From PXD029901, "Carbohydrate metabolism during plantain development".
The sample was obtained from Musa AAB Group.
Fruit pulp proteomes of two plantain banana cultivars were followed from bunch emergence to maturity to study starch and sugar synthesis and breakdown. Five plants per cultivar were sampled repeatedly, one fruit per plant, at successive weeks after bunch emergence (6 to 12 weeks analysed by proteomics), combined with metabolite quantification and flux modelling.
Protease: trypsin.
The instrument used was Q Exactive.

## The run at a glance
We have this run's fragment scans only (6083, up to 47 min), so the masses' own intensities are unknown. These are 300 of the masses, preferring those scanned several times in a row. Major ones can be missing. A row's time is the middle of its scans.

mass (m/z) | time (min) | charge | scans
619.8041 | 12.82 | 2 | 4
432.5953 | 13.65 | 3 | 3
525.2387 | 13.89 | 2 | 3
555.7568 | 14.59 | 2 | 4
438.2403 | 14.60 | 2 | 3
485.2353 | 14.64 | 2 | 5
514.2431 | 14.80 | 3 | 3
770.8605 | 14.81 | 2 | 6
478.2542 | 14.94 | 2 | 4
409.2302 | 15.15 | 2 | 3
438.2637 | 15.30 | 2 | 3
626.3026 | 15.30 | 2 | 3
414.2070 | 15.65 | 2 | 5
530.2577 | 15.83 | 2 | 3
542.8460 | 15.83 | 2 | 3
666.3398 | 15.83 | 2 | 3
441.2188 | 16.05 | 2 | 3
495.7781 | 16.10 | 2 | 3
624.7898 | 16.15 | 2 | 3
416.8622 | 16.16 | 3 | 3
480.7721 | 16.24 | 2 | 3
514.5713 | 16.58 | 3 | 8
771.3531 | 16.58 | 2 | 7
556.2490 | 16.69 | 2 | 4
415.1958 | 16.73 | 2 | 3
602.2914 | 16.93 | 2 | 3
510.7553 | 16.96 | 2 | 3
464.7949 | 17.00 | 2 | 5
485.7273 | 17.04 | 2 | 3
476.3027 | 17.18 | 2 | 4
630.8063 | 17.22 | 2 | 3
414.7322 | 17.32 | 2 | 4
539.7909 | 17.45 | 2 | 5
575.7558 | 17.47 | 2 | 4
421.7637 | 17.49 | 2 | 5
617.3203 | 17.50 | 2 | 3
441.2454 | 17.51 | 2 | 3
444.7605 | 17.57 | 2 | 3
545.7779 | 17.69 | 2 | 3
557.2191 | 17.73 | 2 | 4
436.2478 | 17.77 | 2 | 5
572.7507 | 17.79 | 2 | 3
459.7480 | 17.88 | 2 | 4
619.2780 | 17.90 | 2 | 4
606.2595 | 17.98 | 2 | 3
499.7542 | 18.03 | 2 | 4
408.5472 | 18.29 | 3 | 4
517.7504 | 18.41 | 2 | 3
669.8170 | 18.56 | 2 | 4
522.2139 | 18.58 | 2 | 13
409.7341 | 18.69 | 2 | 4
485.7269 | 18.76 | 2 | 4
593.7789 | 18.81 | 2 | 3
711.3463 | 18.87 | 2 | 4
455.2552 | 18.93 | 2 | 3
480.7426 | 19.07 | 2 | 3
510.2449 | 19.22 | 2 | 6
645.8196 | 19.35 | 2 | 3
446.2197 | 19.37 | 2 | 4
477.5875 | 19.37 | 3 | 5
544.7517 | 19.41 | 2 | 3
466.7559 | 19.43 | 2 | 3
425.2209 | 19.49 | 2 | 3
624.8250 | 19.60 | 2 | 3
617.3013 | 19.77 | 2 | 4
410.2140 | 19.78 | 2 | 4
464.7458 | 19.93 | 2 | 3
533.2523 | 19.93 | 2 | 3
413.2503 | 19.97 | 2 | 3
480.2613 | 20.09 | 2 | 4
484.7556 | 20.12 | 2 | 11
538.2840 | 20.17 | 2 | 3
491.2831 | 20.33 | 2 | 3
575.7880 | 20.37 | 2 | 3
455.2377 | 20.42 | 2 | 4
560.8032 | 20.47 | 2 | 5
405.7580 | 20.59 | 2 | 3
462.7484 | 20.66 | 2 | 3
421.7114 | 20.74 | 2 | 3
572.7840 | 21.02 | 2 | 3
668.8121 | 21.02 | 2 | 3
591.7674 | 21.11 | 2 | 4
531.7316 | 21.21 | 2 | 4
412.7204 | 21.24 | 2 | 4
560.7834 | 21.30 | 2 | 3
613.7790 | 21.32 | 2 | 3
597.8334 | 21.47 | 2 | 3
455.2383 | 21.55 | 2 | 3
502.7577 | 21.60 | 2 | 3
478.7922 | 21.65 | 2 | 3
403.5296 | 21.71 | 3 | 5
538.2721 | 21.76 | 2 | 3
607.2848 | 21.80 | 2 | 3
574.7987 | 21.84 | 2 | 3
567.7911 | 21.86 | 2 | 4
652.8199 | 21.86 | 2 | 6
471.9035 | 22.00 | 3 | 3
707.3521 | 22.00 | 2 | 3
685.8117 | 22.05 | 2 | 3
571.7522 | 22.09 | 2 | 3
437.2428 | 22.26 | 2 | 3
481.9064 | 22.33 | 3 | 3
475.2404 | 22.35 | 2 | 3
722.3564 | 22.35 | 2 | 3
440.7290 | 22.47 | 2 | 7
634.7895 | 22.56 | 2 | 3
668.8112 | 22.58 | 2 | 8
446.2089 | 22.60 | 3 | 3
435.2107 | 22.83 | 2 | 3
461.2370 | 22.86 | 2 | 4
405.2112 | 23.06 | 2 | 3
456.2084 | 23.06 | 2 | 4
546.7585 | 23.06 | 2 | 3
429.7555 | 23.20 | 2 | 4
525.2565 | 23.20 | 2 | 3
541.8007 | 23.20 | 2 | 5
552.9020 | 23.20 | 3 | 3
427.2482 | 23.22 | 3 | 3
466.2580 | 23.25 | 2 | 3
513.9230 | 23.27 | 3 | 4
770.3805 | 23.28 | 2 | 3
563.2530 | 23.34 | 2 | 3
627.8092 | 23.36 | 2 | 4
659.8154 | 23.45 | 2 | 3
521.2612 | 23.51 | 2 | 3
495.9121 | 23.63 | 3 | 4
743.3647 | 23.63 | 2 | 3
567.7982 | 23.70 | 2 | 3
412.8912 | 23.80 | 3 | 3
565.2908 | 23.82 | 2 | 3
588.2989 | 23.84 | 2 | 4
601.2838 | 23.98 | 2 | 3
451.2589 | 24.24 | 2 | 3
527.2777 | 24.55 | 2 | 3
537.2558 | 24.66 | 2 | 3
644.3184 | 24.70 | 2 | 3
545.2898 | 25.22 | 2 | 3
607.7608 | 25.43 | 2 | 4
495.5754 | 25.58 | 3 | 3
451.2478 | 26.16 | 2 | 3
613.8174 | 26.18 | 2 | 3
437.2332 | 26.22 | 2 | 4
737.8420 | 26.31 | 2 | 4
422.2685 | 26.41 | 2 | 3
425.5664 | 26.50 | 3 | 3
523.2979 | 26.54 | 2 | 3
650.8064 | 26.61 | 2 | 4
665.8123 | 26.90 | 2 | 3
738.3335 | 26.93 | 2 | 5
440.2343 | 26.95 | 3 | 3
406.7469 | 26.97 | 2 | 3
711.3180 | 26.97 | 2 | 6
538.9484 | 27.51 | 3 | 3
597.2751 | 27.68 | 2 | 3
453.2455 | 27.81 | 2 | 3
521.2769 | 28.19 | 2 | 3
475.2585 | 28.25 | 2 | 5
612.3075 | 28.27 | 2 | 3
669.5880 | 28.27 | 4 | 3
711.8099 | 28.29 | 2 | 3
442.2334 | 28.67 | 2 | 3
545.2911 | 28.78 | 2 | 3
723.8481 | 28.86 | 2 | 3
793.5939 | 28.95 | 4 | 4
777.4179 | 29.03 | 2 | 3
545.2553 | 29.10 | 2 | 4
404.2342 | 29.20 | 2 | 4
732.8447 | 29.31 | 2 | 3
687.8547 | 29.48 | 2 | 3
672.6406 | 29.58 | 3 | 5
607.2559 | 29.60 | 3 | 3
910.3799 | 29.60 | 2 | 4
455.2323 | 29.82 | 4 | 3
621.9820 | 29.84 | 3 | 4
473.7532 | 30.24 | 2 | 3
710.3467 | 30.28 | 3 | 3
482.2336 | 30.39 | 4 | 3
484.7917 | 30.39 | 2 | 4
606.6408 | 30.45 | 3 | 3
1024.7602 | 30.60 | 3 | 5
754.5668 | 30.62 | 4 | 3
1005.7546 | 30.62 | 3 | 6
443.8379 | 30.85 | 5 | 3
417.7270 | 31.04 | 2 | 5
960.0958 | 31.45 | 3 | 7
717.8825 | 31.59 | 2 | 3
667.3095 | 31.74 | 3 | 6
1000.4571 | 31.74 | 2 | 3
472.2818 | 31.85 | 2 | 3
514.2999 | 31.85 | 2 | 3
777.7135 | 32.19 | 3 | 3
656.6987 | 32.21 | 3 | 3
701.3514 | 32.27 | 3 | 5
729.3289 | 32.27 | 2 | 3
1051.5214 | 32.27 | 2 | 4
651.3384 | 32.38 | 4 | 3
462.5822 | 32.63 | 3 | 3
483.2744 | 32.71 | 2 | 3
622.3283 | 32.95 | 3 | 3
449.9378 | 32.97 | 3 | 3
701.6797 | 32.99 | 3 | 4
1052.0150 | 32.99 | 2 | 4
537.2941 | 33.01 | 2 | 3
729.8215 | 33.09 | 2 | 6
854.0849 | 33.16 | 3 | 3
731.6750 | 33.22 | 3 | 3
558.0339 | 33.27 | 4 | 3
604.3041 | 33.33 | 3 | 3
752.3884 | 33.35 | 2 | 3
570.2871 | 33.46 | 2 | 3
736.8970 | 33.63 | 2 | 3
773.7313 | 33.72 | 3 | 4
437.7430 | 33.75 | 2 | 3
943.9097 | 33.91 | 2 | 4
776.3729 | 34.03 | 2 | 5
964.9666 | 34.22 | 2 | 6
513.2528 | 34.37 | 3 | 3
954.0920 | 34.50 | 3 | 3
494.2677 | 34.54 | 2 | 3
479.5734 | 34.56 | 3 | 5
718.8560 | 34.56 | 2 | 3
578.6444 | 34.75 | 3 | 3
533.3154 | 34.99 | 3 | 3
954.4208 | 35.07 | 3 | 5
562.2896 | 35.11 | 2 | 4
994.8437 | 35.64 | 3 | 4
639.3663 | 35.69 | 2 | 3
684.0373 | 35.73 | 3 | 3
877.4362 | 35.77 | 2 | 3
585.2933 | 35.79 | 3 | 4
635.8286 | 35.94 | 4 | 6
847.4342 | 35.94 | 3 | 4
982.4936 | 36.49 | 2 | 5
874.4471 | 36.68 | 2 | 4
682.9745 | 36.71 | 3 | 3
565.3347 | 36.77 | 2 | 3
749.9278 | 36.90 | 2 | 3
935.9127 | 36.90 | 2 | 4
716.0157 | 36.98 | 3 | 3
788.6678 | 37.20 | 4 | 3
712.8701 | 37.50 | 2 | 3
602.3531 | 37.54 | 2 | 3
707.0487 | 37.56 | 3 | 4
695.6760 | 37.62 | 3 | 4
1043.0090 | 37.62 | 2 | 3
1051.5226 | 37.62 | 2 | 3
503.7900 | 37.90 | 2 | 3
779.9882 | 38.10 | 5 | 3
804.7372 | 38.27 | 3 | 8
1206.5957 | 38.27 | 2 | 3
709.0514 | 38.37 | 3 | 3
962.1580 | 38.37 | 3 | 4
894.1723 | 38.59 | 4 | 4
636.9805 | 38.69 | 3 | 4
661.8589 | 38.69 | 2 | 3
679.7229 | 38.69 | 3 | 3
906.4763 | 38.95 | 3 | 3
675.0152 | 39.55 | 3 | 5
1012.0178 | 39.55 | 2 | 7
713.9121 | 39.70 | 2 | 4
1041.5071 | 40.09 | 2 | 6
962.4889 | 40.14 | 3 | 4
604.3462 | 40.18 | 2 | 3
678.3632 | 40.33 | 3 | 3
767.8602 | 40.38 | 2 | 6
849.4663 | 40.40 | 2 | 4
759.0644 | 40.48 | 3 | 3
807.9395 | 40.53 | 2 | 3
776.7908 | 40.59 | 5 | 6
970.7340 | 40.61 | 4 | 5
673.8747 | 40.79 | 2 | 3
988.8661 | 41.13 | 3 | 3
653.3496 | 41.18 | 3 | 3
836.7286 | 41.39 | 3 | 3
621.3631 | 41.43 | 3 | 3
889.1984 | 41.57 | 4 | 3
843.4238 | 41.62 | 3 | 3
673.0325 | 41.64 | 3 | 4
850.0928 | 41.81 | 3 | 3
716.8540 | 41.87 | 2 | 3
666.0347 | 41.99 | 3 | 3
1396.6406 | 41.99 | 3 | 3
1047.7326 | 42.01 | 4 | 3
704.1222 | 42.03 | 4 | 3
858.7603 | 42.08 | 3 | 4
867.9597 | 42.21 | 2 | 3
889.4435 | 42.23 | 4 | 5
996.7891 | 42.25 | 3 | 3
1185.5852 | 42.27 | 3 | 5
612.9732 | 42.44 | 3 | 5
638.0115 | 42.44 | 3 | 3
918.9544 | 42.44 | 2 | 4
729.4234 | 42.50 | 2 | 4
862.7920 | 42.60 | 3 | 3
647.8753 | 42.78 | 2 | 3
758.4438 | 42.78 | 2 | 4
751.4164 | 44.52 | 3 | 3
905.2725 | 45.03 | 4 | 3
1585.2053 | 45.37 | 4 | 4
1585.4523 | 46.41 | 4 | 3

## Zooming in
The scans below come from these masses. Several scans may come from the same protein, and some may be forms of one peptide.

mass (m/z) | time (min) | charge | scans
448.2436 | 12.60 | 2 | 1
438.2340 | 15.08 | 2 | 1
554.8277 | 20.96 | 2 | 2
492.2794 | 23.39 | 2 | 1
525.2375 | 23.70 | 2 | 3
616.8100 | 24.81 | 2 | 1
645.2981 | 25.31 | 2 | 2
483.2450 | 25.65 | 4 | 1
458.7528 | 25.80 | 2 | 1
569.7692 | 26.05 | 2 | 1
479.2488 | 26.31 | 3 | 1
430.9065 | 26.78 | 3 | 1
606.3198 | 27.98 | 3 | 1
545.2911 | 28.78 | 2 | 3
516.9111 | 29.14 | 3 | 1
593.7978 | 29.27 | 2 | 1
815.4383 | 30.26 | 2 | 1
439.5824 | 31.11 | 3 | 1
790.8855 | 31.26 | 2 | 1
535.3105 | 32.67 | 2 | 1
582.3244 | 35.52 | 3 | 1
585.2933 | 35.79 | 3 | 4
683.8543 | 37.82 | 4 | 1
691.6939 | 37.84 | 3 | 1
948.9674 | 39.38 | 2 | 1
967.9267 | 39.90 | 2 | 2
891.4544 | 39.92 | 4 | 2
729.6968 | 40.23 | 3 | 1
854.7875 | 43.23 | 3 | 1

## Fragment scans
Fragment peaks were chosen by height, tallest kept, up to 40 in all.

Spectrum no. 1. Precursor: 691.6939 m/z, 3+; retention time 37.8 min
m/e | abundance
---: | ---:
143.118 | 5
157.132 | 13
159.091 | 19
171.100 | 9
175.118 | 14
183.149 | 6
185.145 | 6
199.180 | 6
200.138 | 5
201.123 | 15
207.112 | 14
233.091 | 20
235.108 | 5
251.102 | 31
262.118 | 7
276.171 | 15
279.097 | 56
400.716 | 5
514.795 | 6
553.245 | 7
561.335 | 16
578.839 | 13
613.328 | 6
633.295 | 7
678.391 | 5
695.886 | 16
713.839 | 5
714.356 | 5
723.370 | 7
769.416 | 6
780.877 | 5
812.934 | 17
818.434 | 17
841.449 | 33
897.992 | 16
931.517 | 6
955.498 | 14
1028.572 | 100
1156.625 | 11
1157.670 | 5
Possible sequences:
- YDLGSFSFKPIQESIVSR: 99%
Protein: Thiamine thiazole synthase, chloroplastic (THI1, A0A804I3A6, Musa acuminata)
Identified fragments:
y9	1028.572
b2	279.097
y15(2+)	841.449
a2	251.102
y7	818.434
y14(2+)	812.934
y16(2+)	897.992
y12(2+)	695.886
y5	561.335
internal-SI	201.123
internal-FK	276.171
y17(2+)	955.498
internal-SF-28	207.112
y1	175.118
y10(2+)	578.839
y13(2+)	769.416
y9(2+)	514.795
y8	931.517
internal-SF	235.108
y7-18(2+)	400.716

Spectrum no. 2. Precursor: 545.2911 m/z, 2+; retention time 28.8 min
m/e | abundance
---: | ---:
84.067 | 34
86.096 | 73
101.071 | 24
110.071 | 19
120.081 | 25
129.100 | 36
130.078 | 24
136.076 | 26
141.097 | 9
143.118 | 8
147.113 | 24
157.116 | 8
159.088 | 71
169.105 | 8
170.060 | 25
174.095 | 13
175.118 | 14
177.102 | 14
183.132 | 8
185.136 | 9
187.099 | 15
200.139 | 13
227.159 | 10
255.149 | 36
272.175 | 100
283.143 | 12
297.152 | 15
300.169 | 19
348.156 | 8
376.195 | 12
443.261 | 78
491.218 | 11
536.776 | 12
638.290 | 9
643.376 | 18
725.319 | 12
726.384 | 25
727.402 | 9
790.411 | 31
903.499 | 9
Possible sequences: no confident match

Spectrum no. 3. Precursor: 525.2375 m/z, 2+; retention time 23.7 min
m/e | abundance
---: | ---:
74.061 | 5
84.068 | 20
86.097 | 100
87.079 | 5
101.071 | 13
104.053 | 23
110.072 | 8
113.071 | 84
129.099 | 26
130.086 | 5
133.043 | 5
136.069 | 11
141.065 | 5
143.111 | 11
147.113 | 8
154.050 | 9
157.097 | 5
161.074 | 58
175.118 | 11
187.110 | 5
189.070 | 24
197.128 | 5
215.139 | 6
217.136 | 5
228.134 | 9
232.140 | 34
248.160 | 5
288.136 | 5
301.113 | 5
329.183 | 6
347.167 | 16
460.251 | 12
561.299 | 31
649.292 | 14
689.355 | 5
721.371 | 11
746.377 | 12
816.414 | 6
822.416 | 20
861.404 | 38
Possible sequences: unknown

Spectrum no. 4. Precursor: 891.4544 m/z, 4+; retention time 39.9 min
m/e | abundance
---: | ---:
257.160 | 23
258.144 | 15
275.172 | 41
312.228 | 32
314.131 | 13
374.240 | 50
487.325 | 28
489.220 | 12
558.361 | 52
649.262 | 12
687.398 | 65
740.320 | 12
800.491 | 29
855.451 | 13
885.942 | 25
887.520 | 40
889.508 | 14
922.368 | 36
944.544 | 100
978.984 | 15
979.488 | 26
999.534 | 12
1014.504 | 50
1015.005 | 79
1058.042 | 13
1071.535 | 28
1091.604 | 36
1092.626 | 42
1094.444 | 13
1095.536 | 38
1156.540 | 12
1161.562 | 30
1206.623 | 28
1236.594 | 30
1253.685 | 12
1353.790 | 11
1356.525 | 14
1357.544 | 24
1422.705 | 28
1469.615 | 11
Possible sequences:
- NLKPVNEGGGEPPHSSLGWAIDTDFGSLEALVQK: 90%
Protein: superoxide dismutase (MUK42_28483, A0A9E7F450, Musa troglodytarum)
Identified fragments:
y9	944.544
b20(2+) M+1	1015.005
y6	687.398
y5	558.361
y3	374.240
b20(2+)	1014.504
y2	275.172
y8	887.520
b11	1095.536
y10	1091.604
b24(2+)	1236.594
y7	800.491
y13	1422.705
y11	1206.623
y4	487.325
b19(2+) M+1	979.488
b18(2+)	885.942
y2-18	257.160
b19(2+)	978.984
y2-17	258.144

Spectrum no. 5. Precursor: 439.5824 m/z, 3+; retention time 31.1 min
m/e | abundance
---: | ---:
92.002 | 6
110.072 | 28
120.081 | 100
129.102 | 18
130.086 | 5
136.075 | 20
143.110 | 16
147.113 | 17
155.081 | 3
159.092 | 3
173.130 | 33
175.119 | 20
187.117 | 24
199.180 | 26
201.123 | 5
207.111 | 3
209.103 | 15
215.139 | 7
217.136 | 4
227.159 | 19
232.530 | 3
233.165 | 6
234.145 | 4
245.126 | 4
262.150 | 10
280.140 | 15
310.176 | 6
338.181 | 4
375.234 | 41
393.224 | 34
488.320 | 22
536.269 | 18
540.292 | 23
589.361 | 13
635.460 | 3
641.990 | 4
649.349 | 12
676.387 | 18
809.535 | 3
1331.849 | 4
Possible sequences:
- HAALFTSTILSR: 99%
Protein: Thiamine thiazole synthase, chloroplastic (THI1, A0A804I3A6, Musa acuminata)
Identified fragments:
immonium F	120.081
y3	375.234
b4	393.224
internal-LS-28	173.130
immonium H	110.072
b5	540.292
y4	488.320
y1	175.119
b3	280.140
b2	209.103
y5	589.361
y2	262.150
internal-TI	215.139
internal-LS	201.123
y2-17	245.126

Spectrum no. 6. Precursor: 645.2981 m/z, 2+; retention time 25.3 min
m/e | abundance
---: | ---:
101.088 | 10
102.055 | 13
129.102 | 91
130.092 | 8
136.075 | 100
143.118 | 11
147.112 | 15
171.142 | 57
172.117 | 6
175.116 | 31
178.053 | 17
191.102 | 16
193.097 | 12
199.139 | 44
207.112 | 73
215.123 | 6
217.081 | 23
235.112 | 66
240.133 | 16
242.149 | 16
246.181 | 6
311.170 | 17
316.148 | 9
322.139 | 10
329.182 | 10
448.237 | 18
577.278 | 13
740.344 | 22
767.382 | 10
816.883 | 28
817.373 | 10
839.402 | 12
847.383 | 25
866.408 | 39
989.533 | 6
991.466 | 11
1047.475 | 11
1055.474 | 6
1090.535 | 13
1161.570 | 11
Possible sequences:
- YASEVYEKETA: 99%
Protein: a variant or close relative of superoxide dismutase (MUK42_28483, A0A9E7F450, Musa troglodytarum)
Identified fragments:
immonium Y	136.075
a2	207.112
b2	235.112
y6	740.344
y4	448.237
y2	191.102
y5	577.278
immonium E	102.055
y7	839.402
b3	322.139
internal-SEV	316.148
y9	1055.474

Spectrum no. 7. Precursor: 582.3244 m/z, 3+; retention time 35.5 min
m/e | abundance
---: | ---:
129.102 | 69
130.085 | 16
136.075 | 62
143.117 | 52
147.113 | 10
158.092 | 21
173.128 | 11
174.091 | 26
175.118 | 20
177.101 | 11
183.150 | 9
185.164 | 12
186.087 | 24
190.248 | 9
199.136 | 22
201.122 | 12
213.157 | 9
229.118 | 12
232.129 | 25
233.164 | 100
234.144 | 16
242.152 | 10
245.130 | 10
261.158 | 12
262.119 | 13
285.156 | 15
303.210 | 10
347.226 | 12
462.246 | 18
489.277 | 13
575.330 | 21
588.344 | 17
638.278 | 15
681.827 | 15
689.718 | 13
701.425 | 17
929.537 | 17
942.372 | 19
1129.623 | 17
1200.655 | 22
Possible sequences:
- LFNAVAAEDLIVKEGR: 99%
Protein: Thiamine thiazole synthase, chloroplastic (THI1, A0A804I3A6, Musa acuminata)
Identified fragments:
a2	233.164
y11	1200.655
y1-17	158.092
y1	175.118
y6	701.425
y8	929.537
y10	1129.623
y5	588.344
internal-NAV	285.156
y4	489.277
b2	261.158

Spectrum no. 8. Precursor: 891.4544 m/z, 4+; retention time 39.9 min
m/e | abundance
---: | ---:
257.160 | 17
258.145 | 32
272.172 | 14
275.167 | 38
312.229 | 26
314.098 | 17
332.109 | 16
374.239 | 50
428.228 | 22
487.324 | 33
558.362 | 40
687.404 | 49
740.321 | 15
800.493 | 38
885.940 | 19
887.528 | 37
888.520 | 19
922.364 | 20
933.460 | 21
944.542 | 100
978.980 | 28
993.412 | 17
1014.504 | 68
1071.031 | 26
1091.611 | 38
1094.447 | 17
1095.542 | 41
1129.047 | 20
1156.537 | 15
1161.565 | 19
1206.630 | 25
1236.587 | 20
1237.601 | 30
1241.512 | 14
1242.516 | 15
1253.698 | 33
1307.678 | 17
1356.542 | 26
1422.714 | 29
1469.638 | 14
Same precursor as scan 4 and at about the same time. The peaks in common include that scan's y5, y6, y7, y8, y9, y10, y11 and y13.
Possible sequences:
- NLKPVNEGGGEPPHSSLGWAIDTDFGSLEALVQK: 90%
Protein: superoxide dismutase (MUK42_28483, A0A9E7F450, Musa troglodytarum)
Identified fragments:
y9	944.542
b20(2+)	1014.504
y3	374.239
y6	687.404
b11	1095.542
y5	558.362
y7	800.493
y10	1091.611
y2	275.167
y8	887.528
y4	487.324
y2-17	258.145
y13	1422.714
b19(2+)	978.980
b21(2+)	1071.031
y11	1206.630
internal-LGWA	428.228
y21-17(2+)	1129.047
b24(2+)	1236.587
b18(2+)	885.940
internal-DTD-18	314.098
y2-18	257.160
y12	1307.678
internal-DTD	332.109

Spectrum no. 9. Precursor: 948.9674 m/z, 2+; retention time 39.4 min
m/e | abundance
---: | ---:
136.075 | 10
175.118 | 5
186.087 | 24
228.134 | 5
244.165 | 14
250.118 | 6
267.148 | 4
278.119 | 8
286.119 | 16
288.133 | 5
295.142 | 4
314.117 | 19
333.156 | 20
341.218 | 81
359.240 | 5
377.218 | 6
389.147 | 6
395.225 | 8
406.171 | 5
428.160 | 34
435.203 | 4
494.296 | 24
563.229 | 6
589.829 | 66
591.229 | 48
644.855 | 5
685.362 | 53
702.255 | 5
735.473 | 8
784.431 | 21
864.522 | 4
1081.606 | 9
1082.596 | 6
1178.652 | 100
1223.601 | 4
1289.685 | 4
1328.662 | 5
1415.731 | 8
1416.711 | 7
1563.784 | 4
Possible sequences:
- ANFFSSDDFEPALIPPK selected as M+2: 99%
Protein: (wild Malaysian banana) hypothetical protein (GSMUA_320330.1, A0A804KXA4, Musa acuminata)
Identified fragments:
y3	341.218
b2	186.087
b3	333.156
y2	244.165
y7	735.473
y12	1328.662
y8	864.522

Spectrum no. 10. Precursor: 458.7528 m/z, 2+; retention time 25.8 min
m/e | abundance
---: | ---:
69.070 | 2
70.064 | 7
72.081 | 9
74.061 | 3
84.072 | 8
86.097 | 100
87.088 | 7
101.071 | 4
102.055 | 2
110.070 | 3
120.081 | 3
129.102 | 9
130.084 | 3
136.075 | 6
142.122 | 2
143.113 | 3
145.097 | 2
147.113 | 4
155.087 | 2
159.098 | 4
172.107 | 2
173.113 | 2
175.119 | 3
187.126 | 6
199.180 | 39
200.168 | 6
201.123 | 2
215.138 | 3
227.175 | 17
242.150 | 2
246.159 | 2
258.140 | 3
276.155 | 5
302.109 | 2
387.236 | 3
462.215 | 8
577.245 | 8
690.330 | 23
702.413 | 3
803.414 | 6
Possible sequences:
- ILIDGEEK: 99%
Protein: (wild Malaysian banana) hypothetical protein (GSMUA_320330.1, A0A804KXA4, Musa acuminata)
Identified fragments:
immonium L/I	86.097
a2	199.180
y6	690.330
b2	227.175
y1-18	129.102
y5	577.245
y4	462.215
y7	803.414
y2	276.155
y1	147.113
y1-17	130.084
immonium E	102.055

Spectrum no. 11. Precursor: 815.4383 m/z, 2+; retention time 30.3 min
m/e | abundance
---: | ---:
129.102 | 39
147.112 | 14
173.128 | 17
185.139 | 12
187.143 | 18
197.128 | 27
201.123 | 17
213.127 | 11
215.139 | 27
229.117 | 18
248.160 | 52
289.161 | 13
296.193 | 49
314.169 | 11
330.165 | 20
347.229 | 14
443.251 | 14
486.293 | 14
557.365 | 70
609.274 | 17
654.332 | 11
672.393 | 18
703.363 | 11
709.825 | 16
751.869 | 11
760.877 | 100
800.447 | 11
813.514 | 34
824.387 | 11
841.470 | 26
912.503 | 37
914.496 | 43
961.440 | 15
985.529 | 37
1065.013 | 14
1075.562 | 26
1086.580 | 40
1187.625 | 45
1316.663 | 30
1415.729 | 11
Possible sequences:
- LTVETTANQDPLVTK: 99%
Protein: superoxide dismutase (MUK42_28483, A0A9E7F450, Musa troglodytarum)
Identified fragments:
y5	557.365
y2	248.160
b3-18	296.193
y11	1187.625
y8	914.496
y10	1086.580
y1-18	129.102
y9	985.529
y12	1316.663
b2	215.139
b2-18	197.128
internal-TVE	330.165
a2	187.143
internal-VE	229.117
y6	672.393
internal-TV	201.123
internal-TV-28	173.128
b4	443.251
y3	347.229
y1	147.112
y7	800.447
y13	1415.729

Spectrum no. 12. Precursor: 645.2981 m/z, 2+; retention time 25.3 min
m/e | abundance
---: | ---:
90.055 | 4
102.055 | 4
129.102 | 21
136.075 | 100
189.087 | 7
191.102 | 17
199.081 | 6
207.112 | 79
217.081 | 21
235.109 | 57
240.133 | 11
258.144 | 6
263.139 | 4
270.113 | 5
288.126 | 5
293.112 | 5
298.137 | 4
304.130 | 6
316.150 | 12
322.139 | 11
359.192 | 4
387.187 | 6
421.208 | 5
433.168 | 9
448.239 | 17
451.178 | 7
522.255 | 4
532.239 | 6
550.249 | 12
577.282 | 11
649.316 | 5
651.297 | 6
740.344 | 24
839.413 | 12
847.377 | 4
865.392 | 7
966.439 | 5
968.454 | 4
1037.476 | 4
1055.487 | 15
The same precursor as scan 6 and at about the same time. The peaks in common include scan 6's b2, b3, y2, y4, y5, y6, y7 and y9.
Possible sequences:
- YASEVYEKETA: 99%
Protein: a variant or close relative of superoxide dismutase (MUK42_28483, A0A9E7F450, Musa troglodytarum)
Identified fragments:
immonium Y	136.075
a2	207.112
b2	235.109
y6	740.344
internal-SE	217.081
y4	448.239
y2	191.102
y9	1055.487
internal-SEV	316.150
b5	550.249
y7	839.413
internal-EK-18	240.133
y5	577.282
b3	322.139
b4-18	433.168
internal-SE-28	189.087
b4	451.178
b5-18	532.239
internal-EKE	387.187
b3-18	304.130
internal-EK	258.144
internal-YEK	421.208
internal-YE	293.112
y8	968.454
a5	522.255
internal-VY	263.139
internal-SEV-18	298.137
y9-18	1037.476
y1	90.055
internal-KET	359.192
immonium E	102.055

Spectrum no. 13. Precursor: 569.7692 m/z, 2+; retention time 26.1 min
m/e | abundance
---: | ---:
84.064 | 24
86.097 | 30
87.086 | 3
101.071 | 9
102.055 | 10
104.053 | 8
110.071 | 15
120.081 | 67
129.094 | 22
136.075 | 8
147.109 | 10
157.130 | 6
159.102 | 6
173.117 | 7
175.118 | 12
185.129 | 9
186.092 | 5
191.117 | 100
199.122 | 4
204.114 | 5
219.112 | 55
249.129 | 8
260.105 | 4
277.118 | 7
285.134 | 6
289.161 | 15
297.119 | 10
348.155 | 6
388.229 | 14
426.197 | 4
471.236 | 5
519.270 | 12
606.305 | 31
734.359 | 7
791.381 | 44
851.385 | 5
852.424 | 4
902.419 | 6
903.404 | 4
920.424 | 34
Possible sequences:
- AFEGQSMVNR: 99%
Protein: (wild Malaysian banana) hypothetical protein (GSMUA_19160.1, A0A804L4U1, Musa acuminata)
Identified fragments:
a2	191.117
immonium F	120.081
b2	219.112
y7	791.381
y8	920.424
y5	606.305
y2	289.161
y3	388.229
y1	175.118
y4	519.270
immonium E	102.055
immonium Q	101.071
immonium M	104.053
y6	734.359
internal-FE	277.118
y8-18	902.419
b3	348.155
y8-17	903.404

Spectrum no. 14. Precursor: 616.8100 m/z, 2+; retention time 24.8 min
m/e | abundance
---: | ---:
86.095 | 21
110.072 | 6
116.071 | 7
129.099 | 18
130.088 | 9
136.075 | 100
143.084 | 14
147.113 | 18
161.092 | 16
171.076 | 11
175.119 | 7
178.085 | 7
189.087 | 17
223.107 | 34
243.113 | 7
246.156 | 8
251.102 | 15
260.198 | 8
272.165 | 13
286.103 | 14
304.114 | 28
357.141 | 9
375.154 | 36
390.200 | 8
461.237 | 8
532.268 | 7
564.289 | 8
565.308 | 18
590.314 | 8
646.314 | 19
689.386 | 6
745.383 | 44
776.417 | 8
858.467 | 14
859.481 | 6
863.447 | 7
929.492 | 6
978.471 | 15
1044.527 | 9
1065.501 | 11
Possible sequences:
- STDAIVNAANEK: 99%
Protein: a variant or close relative of superoxide dismutase (MUK42_28483, A0A9E7F450, Musa troglodytarum)
Identified fragments:
y7	745.383
b4	375.154
b3	304.114
immonium L/I	86.095
y6	646.314
y1	147.113
b2	189.087
a2	161.092
b3-18	286.103
y8	858.467
b2-18	171.076
y1-17	130.088
b4-18	357.141
y10	1044.527
y4	461.237
y3	390.200
y11-18(2+)	564.289
y5	532.268
y9	929.492

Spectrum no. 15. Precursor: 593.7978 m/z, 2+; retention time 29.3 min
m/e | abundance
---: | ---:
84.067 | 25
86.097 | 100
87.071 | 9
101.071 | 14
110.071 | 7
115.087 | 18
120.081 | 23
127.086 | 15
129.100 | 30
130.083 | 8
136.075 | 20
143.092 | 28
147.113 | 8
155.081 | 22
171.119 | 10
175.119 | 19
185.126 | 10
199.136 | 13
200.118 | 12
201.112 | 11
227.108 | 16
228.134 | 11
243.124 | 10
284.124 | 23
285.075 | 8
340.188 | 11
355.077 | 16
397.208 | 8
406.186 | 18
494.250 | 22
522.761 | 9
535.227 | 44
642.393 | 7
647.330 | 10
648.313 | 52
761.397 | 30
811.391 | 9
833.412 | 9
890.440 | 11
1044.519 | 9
Possible sequences:
- AAGPELLEAC[+57.0215]R: 99%
Protein: superoxide dismutase (MUK42_28483, A0A9E7F450, Musa troglodytarum)
Identified fragments:
immonium L/I	86.097
y5	648.313
y4	535.227
y6	761.397
internal-GPE	284.124
y8(2+)	494.250
internal-GP	155.081
y1	175.119
a2	115.087
y3	406.186
internal-GP-28	127.086
y7	890.440
internal-PEL	340.188
y9	1044.519
y9(2+)	522.761
internal-GPEL	397.208

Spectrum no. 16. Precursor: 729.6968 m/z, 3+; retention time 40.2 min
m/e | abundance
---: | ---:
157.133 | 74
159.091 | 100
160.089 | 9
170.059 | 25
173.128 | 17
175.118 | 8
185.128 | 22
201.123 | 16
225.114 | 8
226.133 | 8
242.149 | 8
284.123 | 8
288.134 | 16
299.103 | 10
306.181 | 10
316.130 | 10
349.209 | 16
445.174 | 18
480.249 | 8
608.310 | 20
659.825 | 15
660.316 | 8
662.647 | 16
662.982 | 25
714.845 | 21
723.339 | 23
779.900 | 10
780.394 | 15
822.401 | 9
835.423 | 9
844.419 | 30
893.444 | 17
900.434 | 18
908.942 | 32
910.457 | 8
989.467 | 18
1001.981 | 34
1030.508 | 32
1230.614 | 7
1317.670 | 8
Possible sequences:
- AIWEELQSTVHAVDQMTTK: 99%
Protein: (wild Malaysian banana) hypothetical protein (GSMUA_19160.1, A0A804L4U1, Musa acuminata)
Identified fragments:
immonium W	159.091
a2	157.133
y17(2+)	1001.981
y16(2+)	908.942
y9	1030.508
y15(2+)	844.419
y6	723.339
b2	185.128
y13-17(2+)	714.845
y5	608.310
y16-17(2+)	900.434
internal-WEE	445.174
y8	893.444
internal-TV-28	173.128
internal-TV	201.123
internal-WE-28	288.134
y3	349.209
internal-WE	316.130
y14(2+)	779.900
y15-18(2+)	835.423
y7	822.401
internal-LQ	242.149
y4	480.249
y11	1230.614

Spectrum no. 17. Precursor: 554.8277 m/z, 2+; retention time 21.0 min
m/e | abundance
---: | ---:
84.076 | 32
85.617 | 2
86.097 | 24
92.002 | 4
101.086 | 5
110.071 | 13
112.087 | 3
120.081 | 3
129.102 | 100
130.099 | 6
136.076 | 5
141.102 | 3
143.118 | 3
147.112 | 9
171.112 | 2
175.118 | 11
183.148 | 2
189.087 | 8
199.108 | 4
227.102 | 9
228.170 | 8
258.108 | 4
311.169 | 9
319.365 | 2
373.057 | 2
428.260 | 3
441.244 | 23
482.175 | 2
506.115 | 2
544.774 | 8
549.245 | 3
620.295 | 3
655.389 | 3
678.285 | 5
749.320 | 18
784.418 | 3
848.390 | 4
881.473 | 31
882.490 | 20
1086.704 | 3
Possible sequences:
- KVPEVQPGVR: 99%
Protein: superoxide dismutase (MUK42_28483, A0A9E7F450, Musa troglodytarum)
Identified fragments:
y8	881.473
y8(2+)	441.244
y1	175.118
b2	228.170
y4	428.260
y6	655.389
immonium R-17	112.087
y7	784.418
Probably mixed in: EGAVAEENMR, 2+, precursor 553.25. Ions: b3 258.108, y4 549.245, y5 678.285, y6 749.320, y7 848.390

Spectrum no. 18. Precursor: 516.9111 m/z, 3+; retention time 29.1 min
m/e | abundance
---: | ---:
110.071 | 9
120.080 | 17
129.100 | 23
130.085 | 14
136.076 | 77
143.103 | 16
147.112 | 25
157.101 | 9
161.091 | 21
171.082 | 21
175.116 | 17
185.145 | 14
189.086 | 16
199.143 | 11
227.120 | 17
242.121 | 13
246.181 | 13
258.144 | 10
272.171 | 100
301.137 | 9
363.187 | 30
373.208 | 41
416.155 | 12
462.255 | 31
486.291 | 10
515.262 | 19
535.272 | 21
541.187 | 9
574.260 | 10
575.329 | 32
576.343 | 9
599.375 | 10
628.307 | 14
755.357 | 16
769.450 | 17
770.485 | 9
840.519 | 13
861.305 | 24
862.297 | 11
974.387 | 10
Possible sequences:
- SDGHEDYGLLVSEK: 90%
Protein: (wild Malaysian banana) hypothetical protein (GSMUA_320330.1, A0A804KXA4, Musa acuminata)
Identified fragments:
immonium Y	136.076
y5	575.329
y4	462.255
y3	363.187
y1	147.112
b8	861.305
y1-17	130.085
y2-18	258.144
b9	974.387
immonium H	110.071

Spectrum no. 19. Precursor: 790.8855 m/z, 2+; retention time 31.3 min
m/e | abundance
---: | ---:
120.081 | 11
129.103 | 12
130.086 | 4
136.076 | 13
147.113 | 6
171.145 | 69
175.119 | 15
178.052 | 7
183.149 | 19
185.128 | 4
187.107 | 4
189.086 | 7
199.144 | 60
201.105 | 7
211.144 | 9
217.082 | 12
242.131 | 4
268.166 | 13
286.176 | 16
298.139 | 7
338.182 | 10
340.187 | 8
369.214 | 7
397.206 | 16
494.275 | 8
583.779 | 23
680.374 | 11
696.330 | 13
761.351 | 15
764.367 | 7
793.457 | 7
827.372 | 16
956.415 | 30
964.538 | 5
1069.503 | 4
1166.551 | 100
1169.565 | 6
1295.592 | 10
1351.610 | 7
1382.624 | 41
Possible sequences:
- VVSEPIEMTQEYR: 99%
Protein: NADH dehydrogenase [ubiquinone] iron-sulfur protein 3 (A0A804V5Q5, Musa acuminata)
Identified fragments:
y9	1166.551
b2	199.144
y11	1382.624
y7	956.415
y9(2+)	583.779
internal-PI-28	183.149
b3	286.176
b4-18	397.206
y6	827.372
y1	175.119
b3-18	268.166
immonium Y	136.076
y5	696.330
internal-SE	217.082
y2	338.182
y10	1295.592
internal-PI	211.144
internal-EPI	340.187
internal-SE-28	189.086
y8	1069.503
internal-VS	187.107

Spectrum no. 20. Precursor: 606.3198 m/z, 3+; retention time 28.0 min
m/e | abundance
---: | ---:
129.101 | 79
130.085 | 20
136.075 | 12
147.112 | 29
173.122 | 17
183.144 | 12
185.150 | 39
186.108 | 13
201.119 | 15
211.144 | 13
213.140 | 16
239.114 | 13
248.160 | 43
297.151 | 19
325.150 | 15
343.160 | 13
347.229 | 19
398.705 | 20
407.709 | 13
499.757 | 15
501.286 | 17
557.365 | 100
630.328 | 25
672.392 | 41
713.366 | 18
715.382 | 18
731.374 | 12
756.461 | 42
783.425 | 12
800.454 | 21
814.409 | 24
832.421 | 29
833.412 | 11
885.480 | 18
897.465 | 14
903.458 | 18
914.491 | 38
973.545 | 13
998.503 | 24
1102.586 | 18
Possible sequences:
- KLC[+57.0215]VETTANQDPLVTK: 99%
Protein: a variant or close relative of superoxide dismutase (MUK42_28483, A0A9E7F450, Musa troglodytarum)
Identified fragments:
y5	557.365
y1-18	129.101
y2	248.160
y6	672.392
y8	914.491
y1	147.112
b7	832.421
b5	630.328
b7-18	814.409
y7	800.454
y1-17	130.085
y3	347.229
b6-18	713.366
b8	903.458
b4	501.286
y8-17	897.465
internal-PL	211.144
b7-18(2+)	407.709
y7-17	783.425
b6	731.374

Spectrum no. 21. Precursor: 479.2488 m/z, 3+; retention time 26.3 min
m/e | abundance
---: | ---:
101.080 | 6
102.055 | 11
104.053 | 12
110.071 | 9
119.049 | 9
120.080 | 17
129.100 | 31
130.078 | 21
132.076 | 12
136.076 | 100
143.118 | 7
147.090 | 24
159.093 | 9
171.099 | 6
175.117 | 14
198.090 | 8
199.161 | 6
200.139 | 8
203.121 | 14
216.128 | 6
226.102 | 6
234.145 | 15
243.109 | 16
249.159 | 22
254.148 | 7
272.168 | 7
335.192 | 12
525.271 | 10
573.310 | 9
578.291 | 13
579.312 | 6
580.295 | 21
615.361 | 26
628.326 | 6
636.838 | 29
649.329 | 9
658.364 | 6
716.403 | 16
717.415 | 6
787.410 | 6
Possible sequences:
- YLRPQEAGWTSK: 99%
Protein: (wild Malaysian banana) hypothetical protein (GSMUA_320330.1, A0A804KXA4, Musa acuminata)
Identified fragments:
immonium Y	136.076
y1-18	129.100
y11(2+)	636.838
a2	249.159
y10(2+)	580.295
y2	234.145
y5	578.291
y3	335.192
immonium E	102.055
y3-18(2+)	159.093
y6	649.329
b6	787.410
b5	658.364
y11-17(2+)	628.326

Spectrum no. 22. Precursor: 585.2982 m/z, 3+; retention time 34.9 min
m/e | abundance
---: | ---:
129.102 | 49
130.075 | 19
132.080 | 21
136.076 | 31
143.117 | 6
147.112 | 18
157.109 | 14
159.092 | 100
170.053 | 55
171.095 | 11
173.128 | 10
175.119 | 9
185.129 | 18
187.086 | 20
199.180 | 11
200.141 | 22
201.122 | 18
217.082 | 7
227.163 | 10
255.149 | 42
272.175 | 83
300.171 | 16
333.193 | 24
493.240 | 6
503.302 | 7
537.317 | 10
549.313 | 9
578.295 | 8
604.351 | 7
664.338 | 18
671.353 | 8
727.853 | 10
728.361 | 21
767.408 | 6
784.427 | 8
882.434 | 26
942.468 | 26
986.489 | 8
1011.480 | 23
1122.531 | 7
Possible sequences:
- WIVSEKEDYTGLWK: 99%
Protein: (wild Malaysian banana) hypothetical protein (GSMUA_320330.1, A0A804KXA4, Musa acuminata)
Identified fragments:
immonium W	159.092
a2	272.175
y1-18	129.102
immonium Y	136.076
y7	882.434
y2	333.193
y8	1011.480
y1	147.112
b2	300.171
y12(2+)	727.853
y5	604.351
y4	503.302
internal-SE	217.082
y9-17	1122.531
y6	767.408

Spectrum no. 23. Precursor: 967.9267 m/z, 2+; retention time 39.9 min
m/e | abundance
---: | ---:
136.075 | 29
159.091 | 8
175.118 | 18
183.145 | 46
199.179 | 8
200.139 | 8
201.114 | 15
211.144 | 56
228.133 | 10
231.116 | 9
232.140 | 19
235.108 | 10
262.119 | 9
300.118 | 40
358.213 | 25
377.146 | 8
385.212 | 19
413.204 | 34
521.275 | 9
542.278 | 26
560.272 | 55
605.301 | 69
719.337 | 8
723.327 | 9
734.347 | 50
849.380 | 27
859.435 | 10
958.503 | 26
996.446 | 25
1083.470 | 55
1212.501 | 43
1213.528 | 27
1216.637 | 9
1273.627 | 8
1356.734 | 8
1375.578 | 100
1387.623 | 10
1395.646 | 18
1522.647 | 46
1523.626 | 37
Possible sequences:
- SDPLFYESFDEPFEGR: 99%
Protein: (wild Malaysian banana) hypothetical protein (GSMUA_320330.1, A0A804KXA4, Musa acuminata)
Identified fragments:
y11	1375.578
y5	605.301
internal-PL	211.144
b5	560.272
y9	1083.470
y6	734.347
y12	1522.647
y10	1212.501
b3	300.118
b4	413.204
immonium Y	136.075
y7	849.380
y8	996.446
internal-PLF	358.213
y2	232.140
y1	175.118
internal-SF	235.108
b6	723.327
internal-PLFY	521.275

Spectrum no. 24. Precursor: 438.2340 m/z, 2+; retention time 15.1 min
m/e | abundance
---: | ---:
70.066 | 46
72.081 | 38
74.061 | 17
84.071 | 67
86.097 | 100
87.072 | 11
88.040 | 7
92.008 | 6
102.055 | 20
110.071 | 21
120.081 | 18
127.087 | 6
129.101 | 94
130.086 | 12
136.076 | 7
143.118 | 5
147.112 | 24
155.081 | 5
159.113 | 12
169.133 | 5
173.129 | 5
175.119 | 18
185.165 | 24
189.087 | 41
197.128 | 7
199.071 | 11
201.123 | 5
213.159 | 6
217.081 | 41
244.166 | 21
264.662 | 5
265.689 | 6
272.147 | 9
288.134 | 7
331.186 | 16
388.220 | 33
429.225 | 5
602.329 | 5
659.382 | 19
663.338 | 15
Possible sequences:
- SETWKPK: 90%
Protein: a variant or close relative of (wild Malaysian banana) hypothetical protein (GSMUA_320330.1, A0A804KXA4, Musa acuminata)
Identified fragments:
y1-18	129.101
immonium P	70.066
a2	189.087
b2	217.081
y1	147.112
y2	244.166
immonium E	102.055
y5	659.382
immonium T	74.061
y1-17	130.086
b2-18	199.071
precursor-18(2+)	429.225

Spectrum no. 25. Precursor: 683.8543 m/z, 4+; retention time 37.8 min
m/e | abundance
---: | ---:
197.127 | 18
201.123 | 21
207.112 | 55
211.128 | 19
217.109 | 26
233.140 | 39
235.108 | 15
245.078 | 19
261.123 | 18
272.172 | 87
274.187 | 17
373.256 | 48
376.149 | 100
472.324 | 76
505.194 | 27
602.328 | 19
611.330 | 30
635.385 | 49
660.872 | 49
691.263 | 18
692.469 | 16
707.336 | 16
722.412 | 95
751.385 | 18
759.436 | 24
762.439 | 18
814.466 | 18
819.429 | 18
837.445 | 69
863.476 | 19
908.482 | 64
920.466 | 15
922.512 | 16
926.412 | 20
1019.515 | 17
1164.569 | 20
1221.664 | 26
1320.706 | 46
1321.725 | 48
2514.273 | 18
Possible sequences:
- KPAHLFLDELGVPYDEADSYVVVR: 90%
Protein: Thiamine thiazole synthase, chloroplastic (THI1, A0A804I3A6, Musa acuminata)
Identified fragments:
internal-PYD	376.149
y6	722.412
y4	472.324
y7	837.445
y8	908.482
y5	635.385
b12(2+)	660.872
y3	373.256
b11(2+)	611.330
internal-PYDE	505.194
b11	1221.664
b11-18(2+)	602.328
internal-DE	245.078
internal-VP	197.127
internal-PY	261.123
y7-18	819.429
y2	274.187
y9-18	1019.515
b8	922.512

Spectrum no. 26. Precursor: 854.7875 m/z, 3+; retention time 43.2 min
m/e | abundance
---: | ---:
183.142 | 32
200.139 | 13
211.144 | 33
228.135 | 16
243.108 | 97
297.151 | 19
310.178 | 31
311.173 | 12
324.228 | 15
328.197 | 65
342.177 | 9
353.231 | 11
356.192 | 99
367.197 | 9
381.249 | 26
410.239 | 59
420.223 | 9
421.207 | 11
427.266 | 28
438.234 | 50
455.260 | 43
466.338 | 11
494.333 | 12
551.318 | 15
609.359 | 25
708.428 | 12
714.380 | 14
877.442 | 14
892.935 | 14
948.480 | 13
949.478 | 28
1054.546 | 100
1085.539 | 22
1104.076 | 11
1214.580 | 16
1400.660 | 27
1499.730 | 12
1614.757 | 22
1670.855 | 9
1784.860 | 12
Possible sequences:
- GANLVPLLGIDVWEHAYYLQYK: 99%
Protein: superoxide dismutase (MUK42_28483, A0A9E7F450, Musa troglodytarum)
Identified fragments:
y17(2+)	1054.546
b4	356.192
b3	243.108
a4	328.197
y3	438.234
b5	455.260
internal-PL	211.144
y2	310.178
y15(2+)	949.478
a5	427.266
y10	1400.660
internal-PLLG	381.249
internal-PLLGID	609.359
y12	1614.757
y8	1085.539
internal-NL	228.135
y9	1214.580
y4	551.318
internal-PLL	324.228
y14(2+)	892.935
y5	714.380
y6	877.442
internal-NL-28	200.139
y7	948.480
internal-PLLGI	494.333
y11	1499.730
y14	1784.860
y18(2+)	1104.076
y3-17	421.207
y3-18	420.223

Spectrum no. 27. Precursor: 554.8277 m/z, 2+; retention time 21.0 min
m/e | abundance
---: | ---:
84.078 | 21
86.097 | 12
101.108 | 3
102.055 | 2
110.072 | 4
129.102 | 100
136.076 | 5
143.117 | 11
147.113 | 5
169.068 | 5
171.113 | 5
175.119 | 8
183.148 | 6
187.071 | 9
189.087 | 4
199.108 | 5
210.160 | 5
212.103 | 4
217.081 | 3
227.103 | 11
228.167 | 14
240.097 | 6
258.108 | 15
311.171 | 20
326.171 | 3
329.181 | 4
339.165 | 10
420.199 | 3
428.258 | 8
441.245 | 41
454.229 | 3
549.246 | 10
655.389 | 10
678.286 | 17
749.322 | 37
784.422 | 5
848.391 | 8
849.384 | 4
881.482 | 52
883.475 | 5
Same precursor as scan 17 and at about the same time. Shared peaks include that scan's b2, y1, y4, y6, y7, y8 and y8(2+).
Possible sequences:
- KVPEVQPGVR: 99%
Protein: superoxide dismutase (MUK42_28483, A0A9E7F450, Musa troglodytarum)
Identified fragments:
y8	881.482
y8(2+)	441.245
b2	228.167
y6	655.389
y1	175.119
y4	428.258
b2-18	210.160
y7	784.422
a1	101.108
internal-VPE	326.171
internal-PEVQ	454.229
immonium E	102.055
Probably mixed in: EGAVAEENMR, 2+, precursor 553.25. Ions: b2 187.071, b3 258.108, y3 420.199, y4 549.246, y5 678.286, y6 749.322, y7 848.391

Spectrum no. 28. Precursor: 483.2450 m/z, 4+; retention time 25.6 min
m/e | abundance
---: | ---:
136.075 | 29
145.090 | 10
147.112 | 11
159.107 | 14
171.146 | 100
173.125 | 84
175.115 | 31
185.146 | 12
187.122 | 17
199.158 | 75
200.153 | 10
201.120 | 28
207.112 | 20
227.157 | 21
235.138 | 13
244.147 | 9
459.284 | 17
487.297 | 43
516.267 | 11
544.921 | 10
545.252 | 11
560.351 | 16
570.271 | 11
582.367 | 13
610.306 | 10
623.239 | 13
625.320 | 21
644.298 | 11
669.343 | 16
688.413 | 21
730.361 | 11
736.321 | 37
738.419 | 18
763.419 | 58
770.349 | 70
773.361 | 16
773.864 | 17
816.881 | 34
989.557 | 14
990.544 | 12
Possible sequences:
- VVVSSC[+57.0215]GHDGPFGATGVKR: 90%
Protein: Thiamine thiazole synthase, chloroplastic (THI1, A0A804I3A6, Musa acuminata)
Identified fragments:
a2	171.146
b15(2+)	736.321
y16(2+)	816.881
y7	688.413
y15(2+) M+1	773.864
y5	560.351
y15(2+)	773.361
y10	989.557
y16(3+) M+1	545.252
y16(3+)	544.921

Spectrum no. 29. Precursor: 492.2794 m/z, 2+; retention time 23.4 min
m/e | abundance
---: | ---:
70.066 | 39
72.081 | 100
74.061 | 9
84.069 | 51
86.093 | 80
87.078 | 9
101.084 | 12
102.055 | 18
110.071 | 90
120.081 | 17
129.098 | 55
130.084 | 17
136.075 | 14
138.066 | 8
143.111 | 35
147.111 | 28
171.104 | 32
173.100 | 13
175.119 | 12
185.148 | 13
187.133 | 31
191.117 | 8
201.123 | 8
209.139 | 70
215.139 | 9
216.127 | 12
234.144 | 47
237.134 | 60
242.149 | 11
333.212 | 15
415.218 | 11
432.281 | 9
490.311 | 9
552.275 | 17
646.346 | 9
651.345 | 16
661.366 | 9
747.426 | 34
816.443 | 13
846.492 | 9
Possible sequences:
- HVSIDVVSK: 99%
Protein: (wild Malaysian banana) hypothetical protein (GSMUA_19160.1, A0A804L4U1, Musa acuminata)
Identified fragments:
immonium V	72.081
immonium H	110.071
a2	209.139
b2	237.134
y2	234.144
y7	747.426
y1	147.111
y1-17	130.084
b5	552.275
b6	651.345
y3	333.212
internal-VSID	415.218
y8	846.492
y4	432.281
internal-SI	201.123

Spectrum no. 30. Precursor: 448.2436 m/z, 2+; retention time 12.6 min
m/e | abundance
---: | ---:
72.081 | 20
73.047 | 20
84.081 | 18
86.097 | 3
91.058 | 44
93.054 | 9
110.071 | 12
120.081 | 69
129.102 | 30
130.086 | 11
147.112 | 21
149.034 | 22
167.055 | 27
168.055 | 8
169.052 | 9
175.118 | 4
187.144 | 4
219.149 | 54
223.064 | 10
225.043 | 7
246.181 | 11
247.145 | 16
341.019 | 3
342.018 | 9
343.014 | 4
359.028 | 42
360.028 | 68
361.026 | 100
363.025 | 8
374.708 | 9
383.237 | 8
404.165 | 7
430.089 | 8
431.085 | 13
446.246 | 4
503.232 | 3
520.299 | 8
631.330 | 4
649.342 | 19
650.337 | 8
Possible sequences:
- FVEHHVK: 99%
Protein: (wild Malaysian banana) hypothetical protein (GSMUA_320330.1, A0A804KXA4, Musa acuminata)
Identified fragments:
immonium F	120.081
a2	219.149
y1-18	129.102
y1	147.112
immonium V	72.081
y5	649.342
immonium K-17	84.081
b2	247.145
immonium H	110.071
y1-17	130.086
y2	246.181
y6(2+)	374.708
y3	383.237
y4	520.299
internal-EHH	404.165
y5-18	631.330
internal-VEHH	503.232

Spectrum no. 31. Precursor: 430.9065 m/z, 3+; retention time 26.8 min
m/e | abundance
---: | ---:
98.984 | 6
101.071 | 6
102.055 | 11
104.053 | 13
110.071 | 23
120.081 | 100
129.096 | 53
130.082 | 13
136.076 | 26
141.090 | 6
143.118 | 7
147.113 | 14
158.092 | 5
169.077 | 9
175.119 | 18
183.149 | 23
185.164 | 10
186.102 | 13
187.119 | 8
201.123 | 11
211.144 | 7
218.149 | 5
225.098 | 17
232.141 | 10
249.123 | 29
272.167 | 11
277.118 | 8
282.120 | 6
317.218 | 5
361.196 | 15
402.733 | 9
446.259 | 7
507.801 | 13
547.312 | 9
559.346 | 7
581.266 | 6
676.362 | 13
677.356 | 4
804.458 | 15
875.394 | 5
Possible sequences:
- FEPIKESVVSR: 99%
Protein: a variant or close relative of Thiamine thiazole synthase, chloroplastic (THI1, A0A804I3A6, Musa acuminata)
Identified fragments:
immonium F	120.081
a2	249.123
y1	175.119
y7	804.458
y6	676.362
y9(2+)	507.801
immonium E	102.055
y7(2+)	402.733
b2	277.118
y1-17	158.092

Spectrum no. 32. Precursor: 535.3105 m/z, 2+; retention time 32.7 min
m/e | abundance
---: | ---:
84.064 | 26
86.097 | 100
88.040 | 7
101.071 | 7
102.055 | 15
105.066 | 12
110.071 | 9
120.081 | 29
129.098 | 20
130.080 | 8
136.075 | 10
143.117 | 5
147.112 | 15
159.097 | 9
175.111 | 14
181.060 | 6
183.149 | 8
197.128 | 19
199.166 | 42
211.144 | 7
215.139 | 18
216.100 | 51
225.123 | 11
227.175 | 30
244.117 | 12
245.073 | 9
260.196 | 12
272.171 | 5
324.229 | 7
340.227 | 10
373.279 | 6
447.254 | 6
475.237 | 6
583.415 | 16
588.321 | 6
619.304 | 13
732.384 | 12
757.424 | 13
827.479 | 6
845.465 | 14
Possible sequences:
- ELDEPIILK: 99%
Protein: (wild Malaysian banana) hypothetical protein (GSMUA_320330.1, A0A804KXA4, Musa acuminata)
Identified fragments:
immonium L/I	86.097
a2	215.139
y5	583.415
a1	102.055
y1	147.112
y2	260.196
b2-18	225.123
immonium D	88.040
internal-PII	324.229
y3	373.279
y7	827.479

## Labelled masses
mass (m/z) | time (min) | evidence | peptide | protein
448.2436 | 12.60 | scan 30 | FVEHHVK | (wild Malaysian banana) hypothetical protein (A0A804KXA4)
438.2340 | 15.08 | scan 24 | SETWKPK | a variant or close relative of (wild Malaysian banana) hypothetical protein (A0A804KXA4)
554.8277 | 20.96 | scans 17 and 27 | KVPEVQPGVR | superoxide dismutase (A0A9E7F450)
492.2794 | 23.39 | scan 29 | HVSIDVVSK | (wild Malaysian banana) hypothetical protein (A0A804L4U1)
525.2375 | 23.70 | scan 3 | not assigned | -
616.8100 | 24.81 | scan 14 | STDAIVNAANEK | a variant or close relative of superoxide dismutase (A0A9E7F450)
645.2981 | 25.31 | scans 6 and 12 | YASEVYEKETA | a variant or close relative of superoxide dismutase (A0A9E7F450)
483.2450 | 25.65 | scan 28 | VVVSSC[+57.0215]GHDGPFGATGVKR | THI1
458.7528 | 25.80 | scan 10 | ILIDGEEK | (wild Malaysian banana) hypothetical protein (A0A804KXA4)
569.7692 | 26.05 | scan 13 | AFEGQSMVNR | (wild Malaysian banana) hypothetical protein (A0A804L4U1)
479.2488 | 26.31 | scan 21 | YLRPQEAGWTSK | (wild Malaysian banana) hypothetical protein (A0A804KXA4)
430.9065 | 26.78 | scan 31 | FEPIKESVVSR | a variant or close relative of THI1
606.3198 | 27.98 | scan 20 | KLC[+57.0215]VETTANQDPLVTK | a variant or close relative of superoxide dismutase (A0A9E7F450)
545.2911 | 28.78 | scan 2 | not assigned | -
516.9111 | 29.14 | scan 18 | SDGHEDYGLLVSEK | (wild Malaysian banana) hypothetical protein (A0A804KXA4)
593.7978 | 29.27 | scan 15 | AAGPELLEAC[+57.0215]R | superoxide dismutase (A0A9E7F450)
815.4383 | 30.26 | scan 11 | LTVETTANQDPLVTK | superoxide dismutase (A0A9E7F450)
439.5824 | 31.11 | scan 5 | HAALFTSTILSR | THI1
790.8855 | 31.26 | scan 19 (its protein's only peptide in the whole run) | VVSEPIEMTQEYR | NADH dehydrogenase [ubiquinone] iron-sulfur protein 3 (A0A804V5Q5) (rests on one peptide)
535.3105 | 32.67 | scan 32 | ELDEPIILK | (wild Malaysian banana) hypothetical protein (A0A804KXA4)
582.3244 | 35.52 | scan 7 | LFNAVAAEDLIVKEGR | THI1
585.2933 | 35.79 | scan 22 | WIVSEKEDYTGLWK | (wild Malaysian banana) hypothetical protein (A0A804KXA4)
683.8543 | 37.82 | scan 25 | KPAHLFLDELGVPYDEADSYVVVR | THI1
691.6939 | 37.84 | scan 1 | YDLGSFSFKPIQESIVSR | THI1
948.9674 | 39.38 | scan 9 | ANFFSSDDFEPALIPPK selected as M+2 | (wild Malaysian banana) hypothetical protein (A0A804KXA4)
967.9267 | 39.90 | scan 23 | SDPLFYESFDEPFEGR | (wild Malaysian banana) hypothetical protein (A0A804KXA4)
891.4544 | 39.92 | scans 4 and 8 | NLKPVNEGGGEPPHSSLGWAIDTDFGSLEALVQK | superoxide dismutase (A0A9E7F450)
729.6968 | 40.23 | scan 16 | AIWEELQSTVHAVDQMTTK | (wild Malaysian banana) hypothetical protein (A0A804L4U1)
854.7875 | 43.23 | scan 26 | GANLVPLLGIDVWEHAYYLQYK | superoxide dismutase (A0A9E7F450)

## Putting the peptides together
- Scans 1, 5, 7, 25, 28 and 31: 6 peptides of Thiamine thiazole synthase, chloroplastic (THI1, A0A804I3A6, Musa acuminata) or of its close relatives.
- Scans 4, 6, 8, 11, 12, 14, 15, 17, 20, 26 and 27: 8 peptides of superoxide dismutase (MUK42_28483, A0A9E7F450, Musa troglodytarum) or of its close relatives.
- Scans 9, 10, 18, 21, 22, 23, 24, 30 and 32: 9 peptides of (wild Malaysian banana) hypothetical protein (GSMUA_320330.1, A0A804KXA4, Musa acuminata) or of its close relatives.
- Scans 13, 16 and 29: 3 peptides of (wild Malaysian banana) hypothetical protein (GSMUA_19160.1, A0A804L4U1, Musa acuminata). These scans cover residues 157-175 and 182-200 of its 209 residues.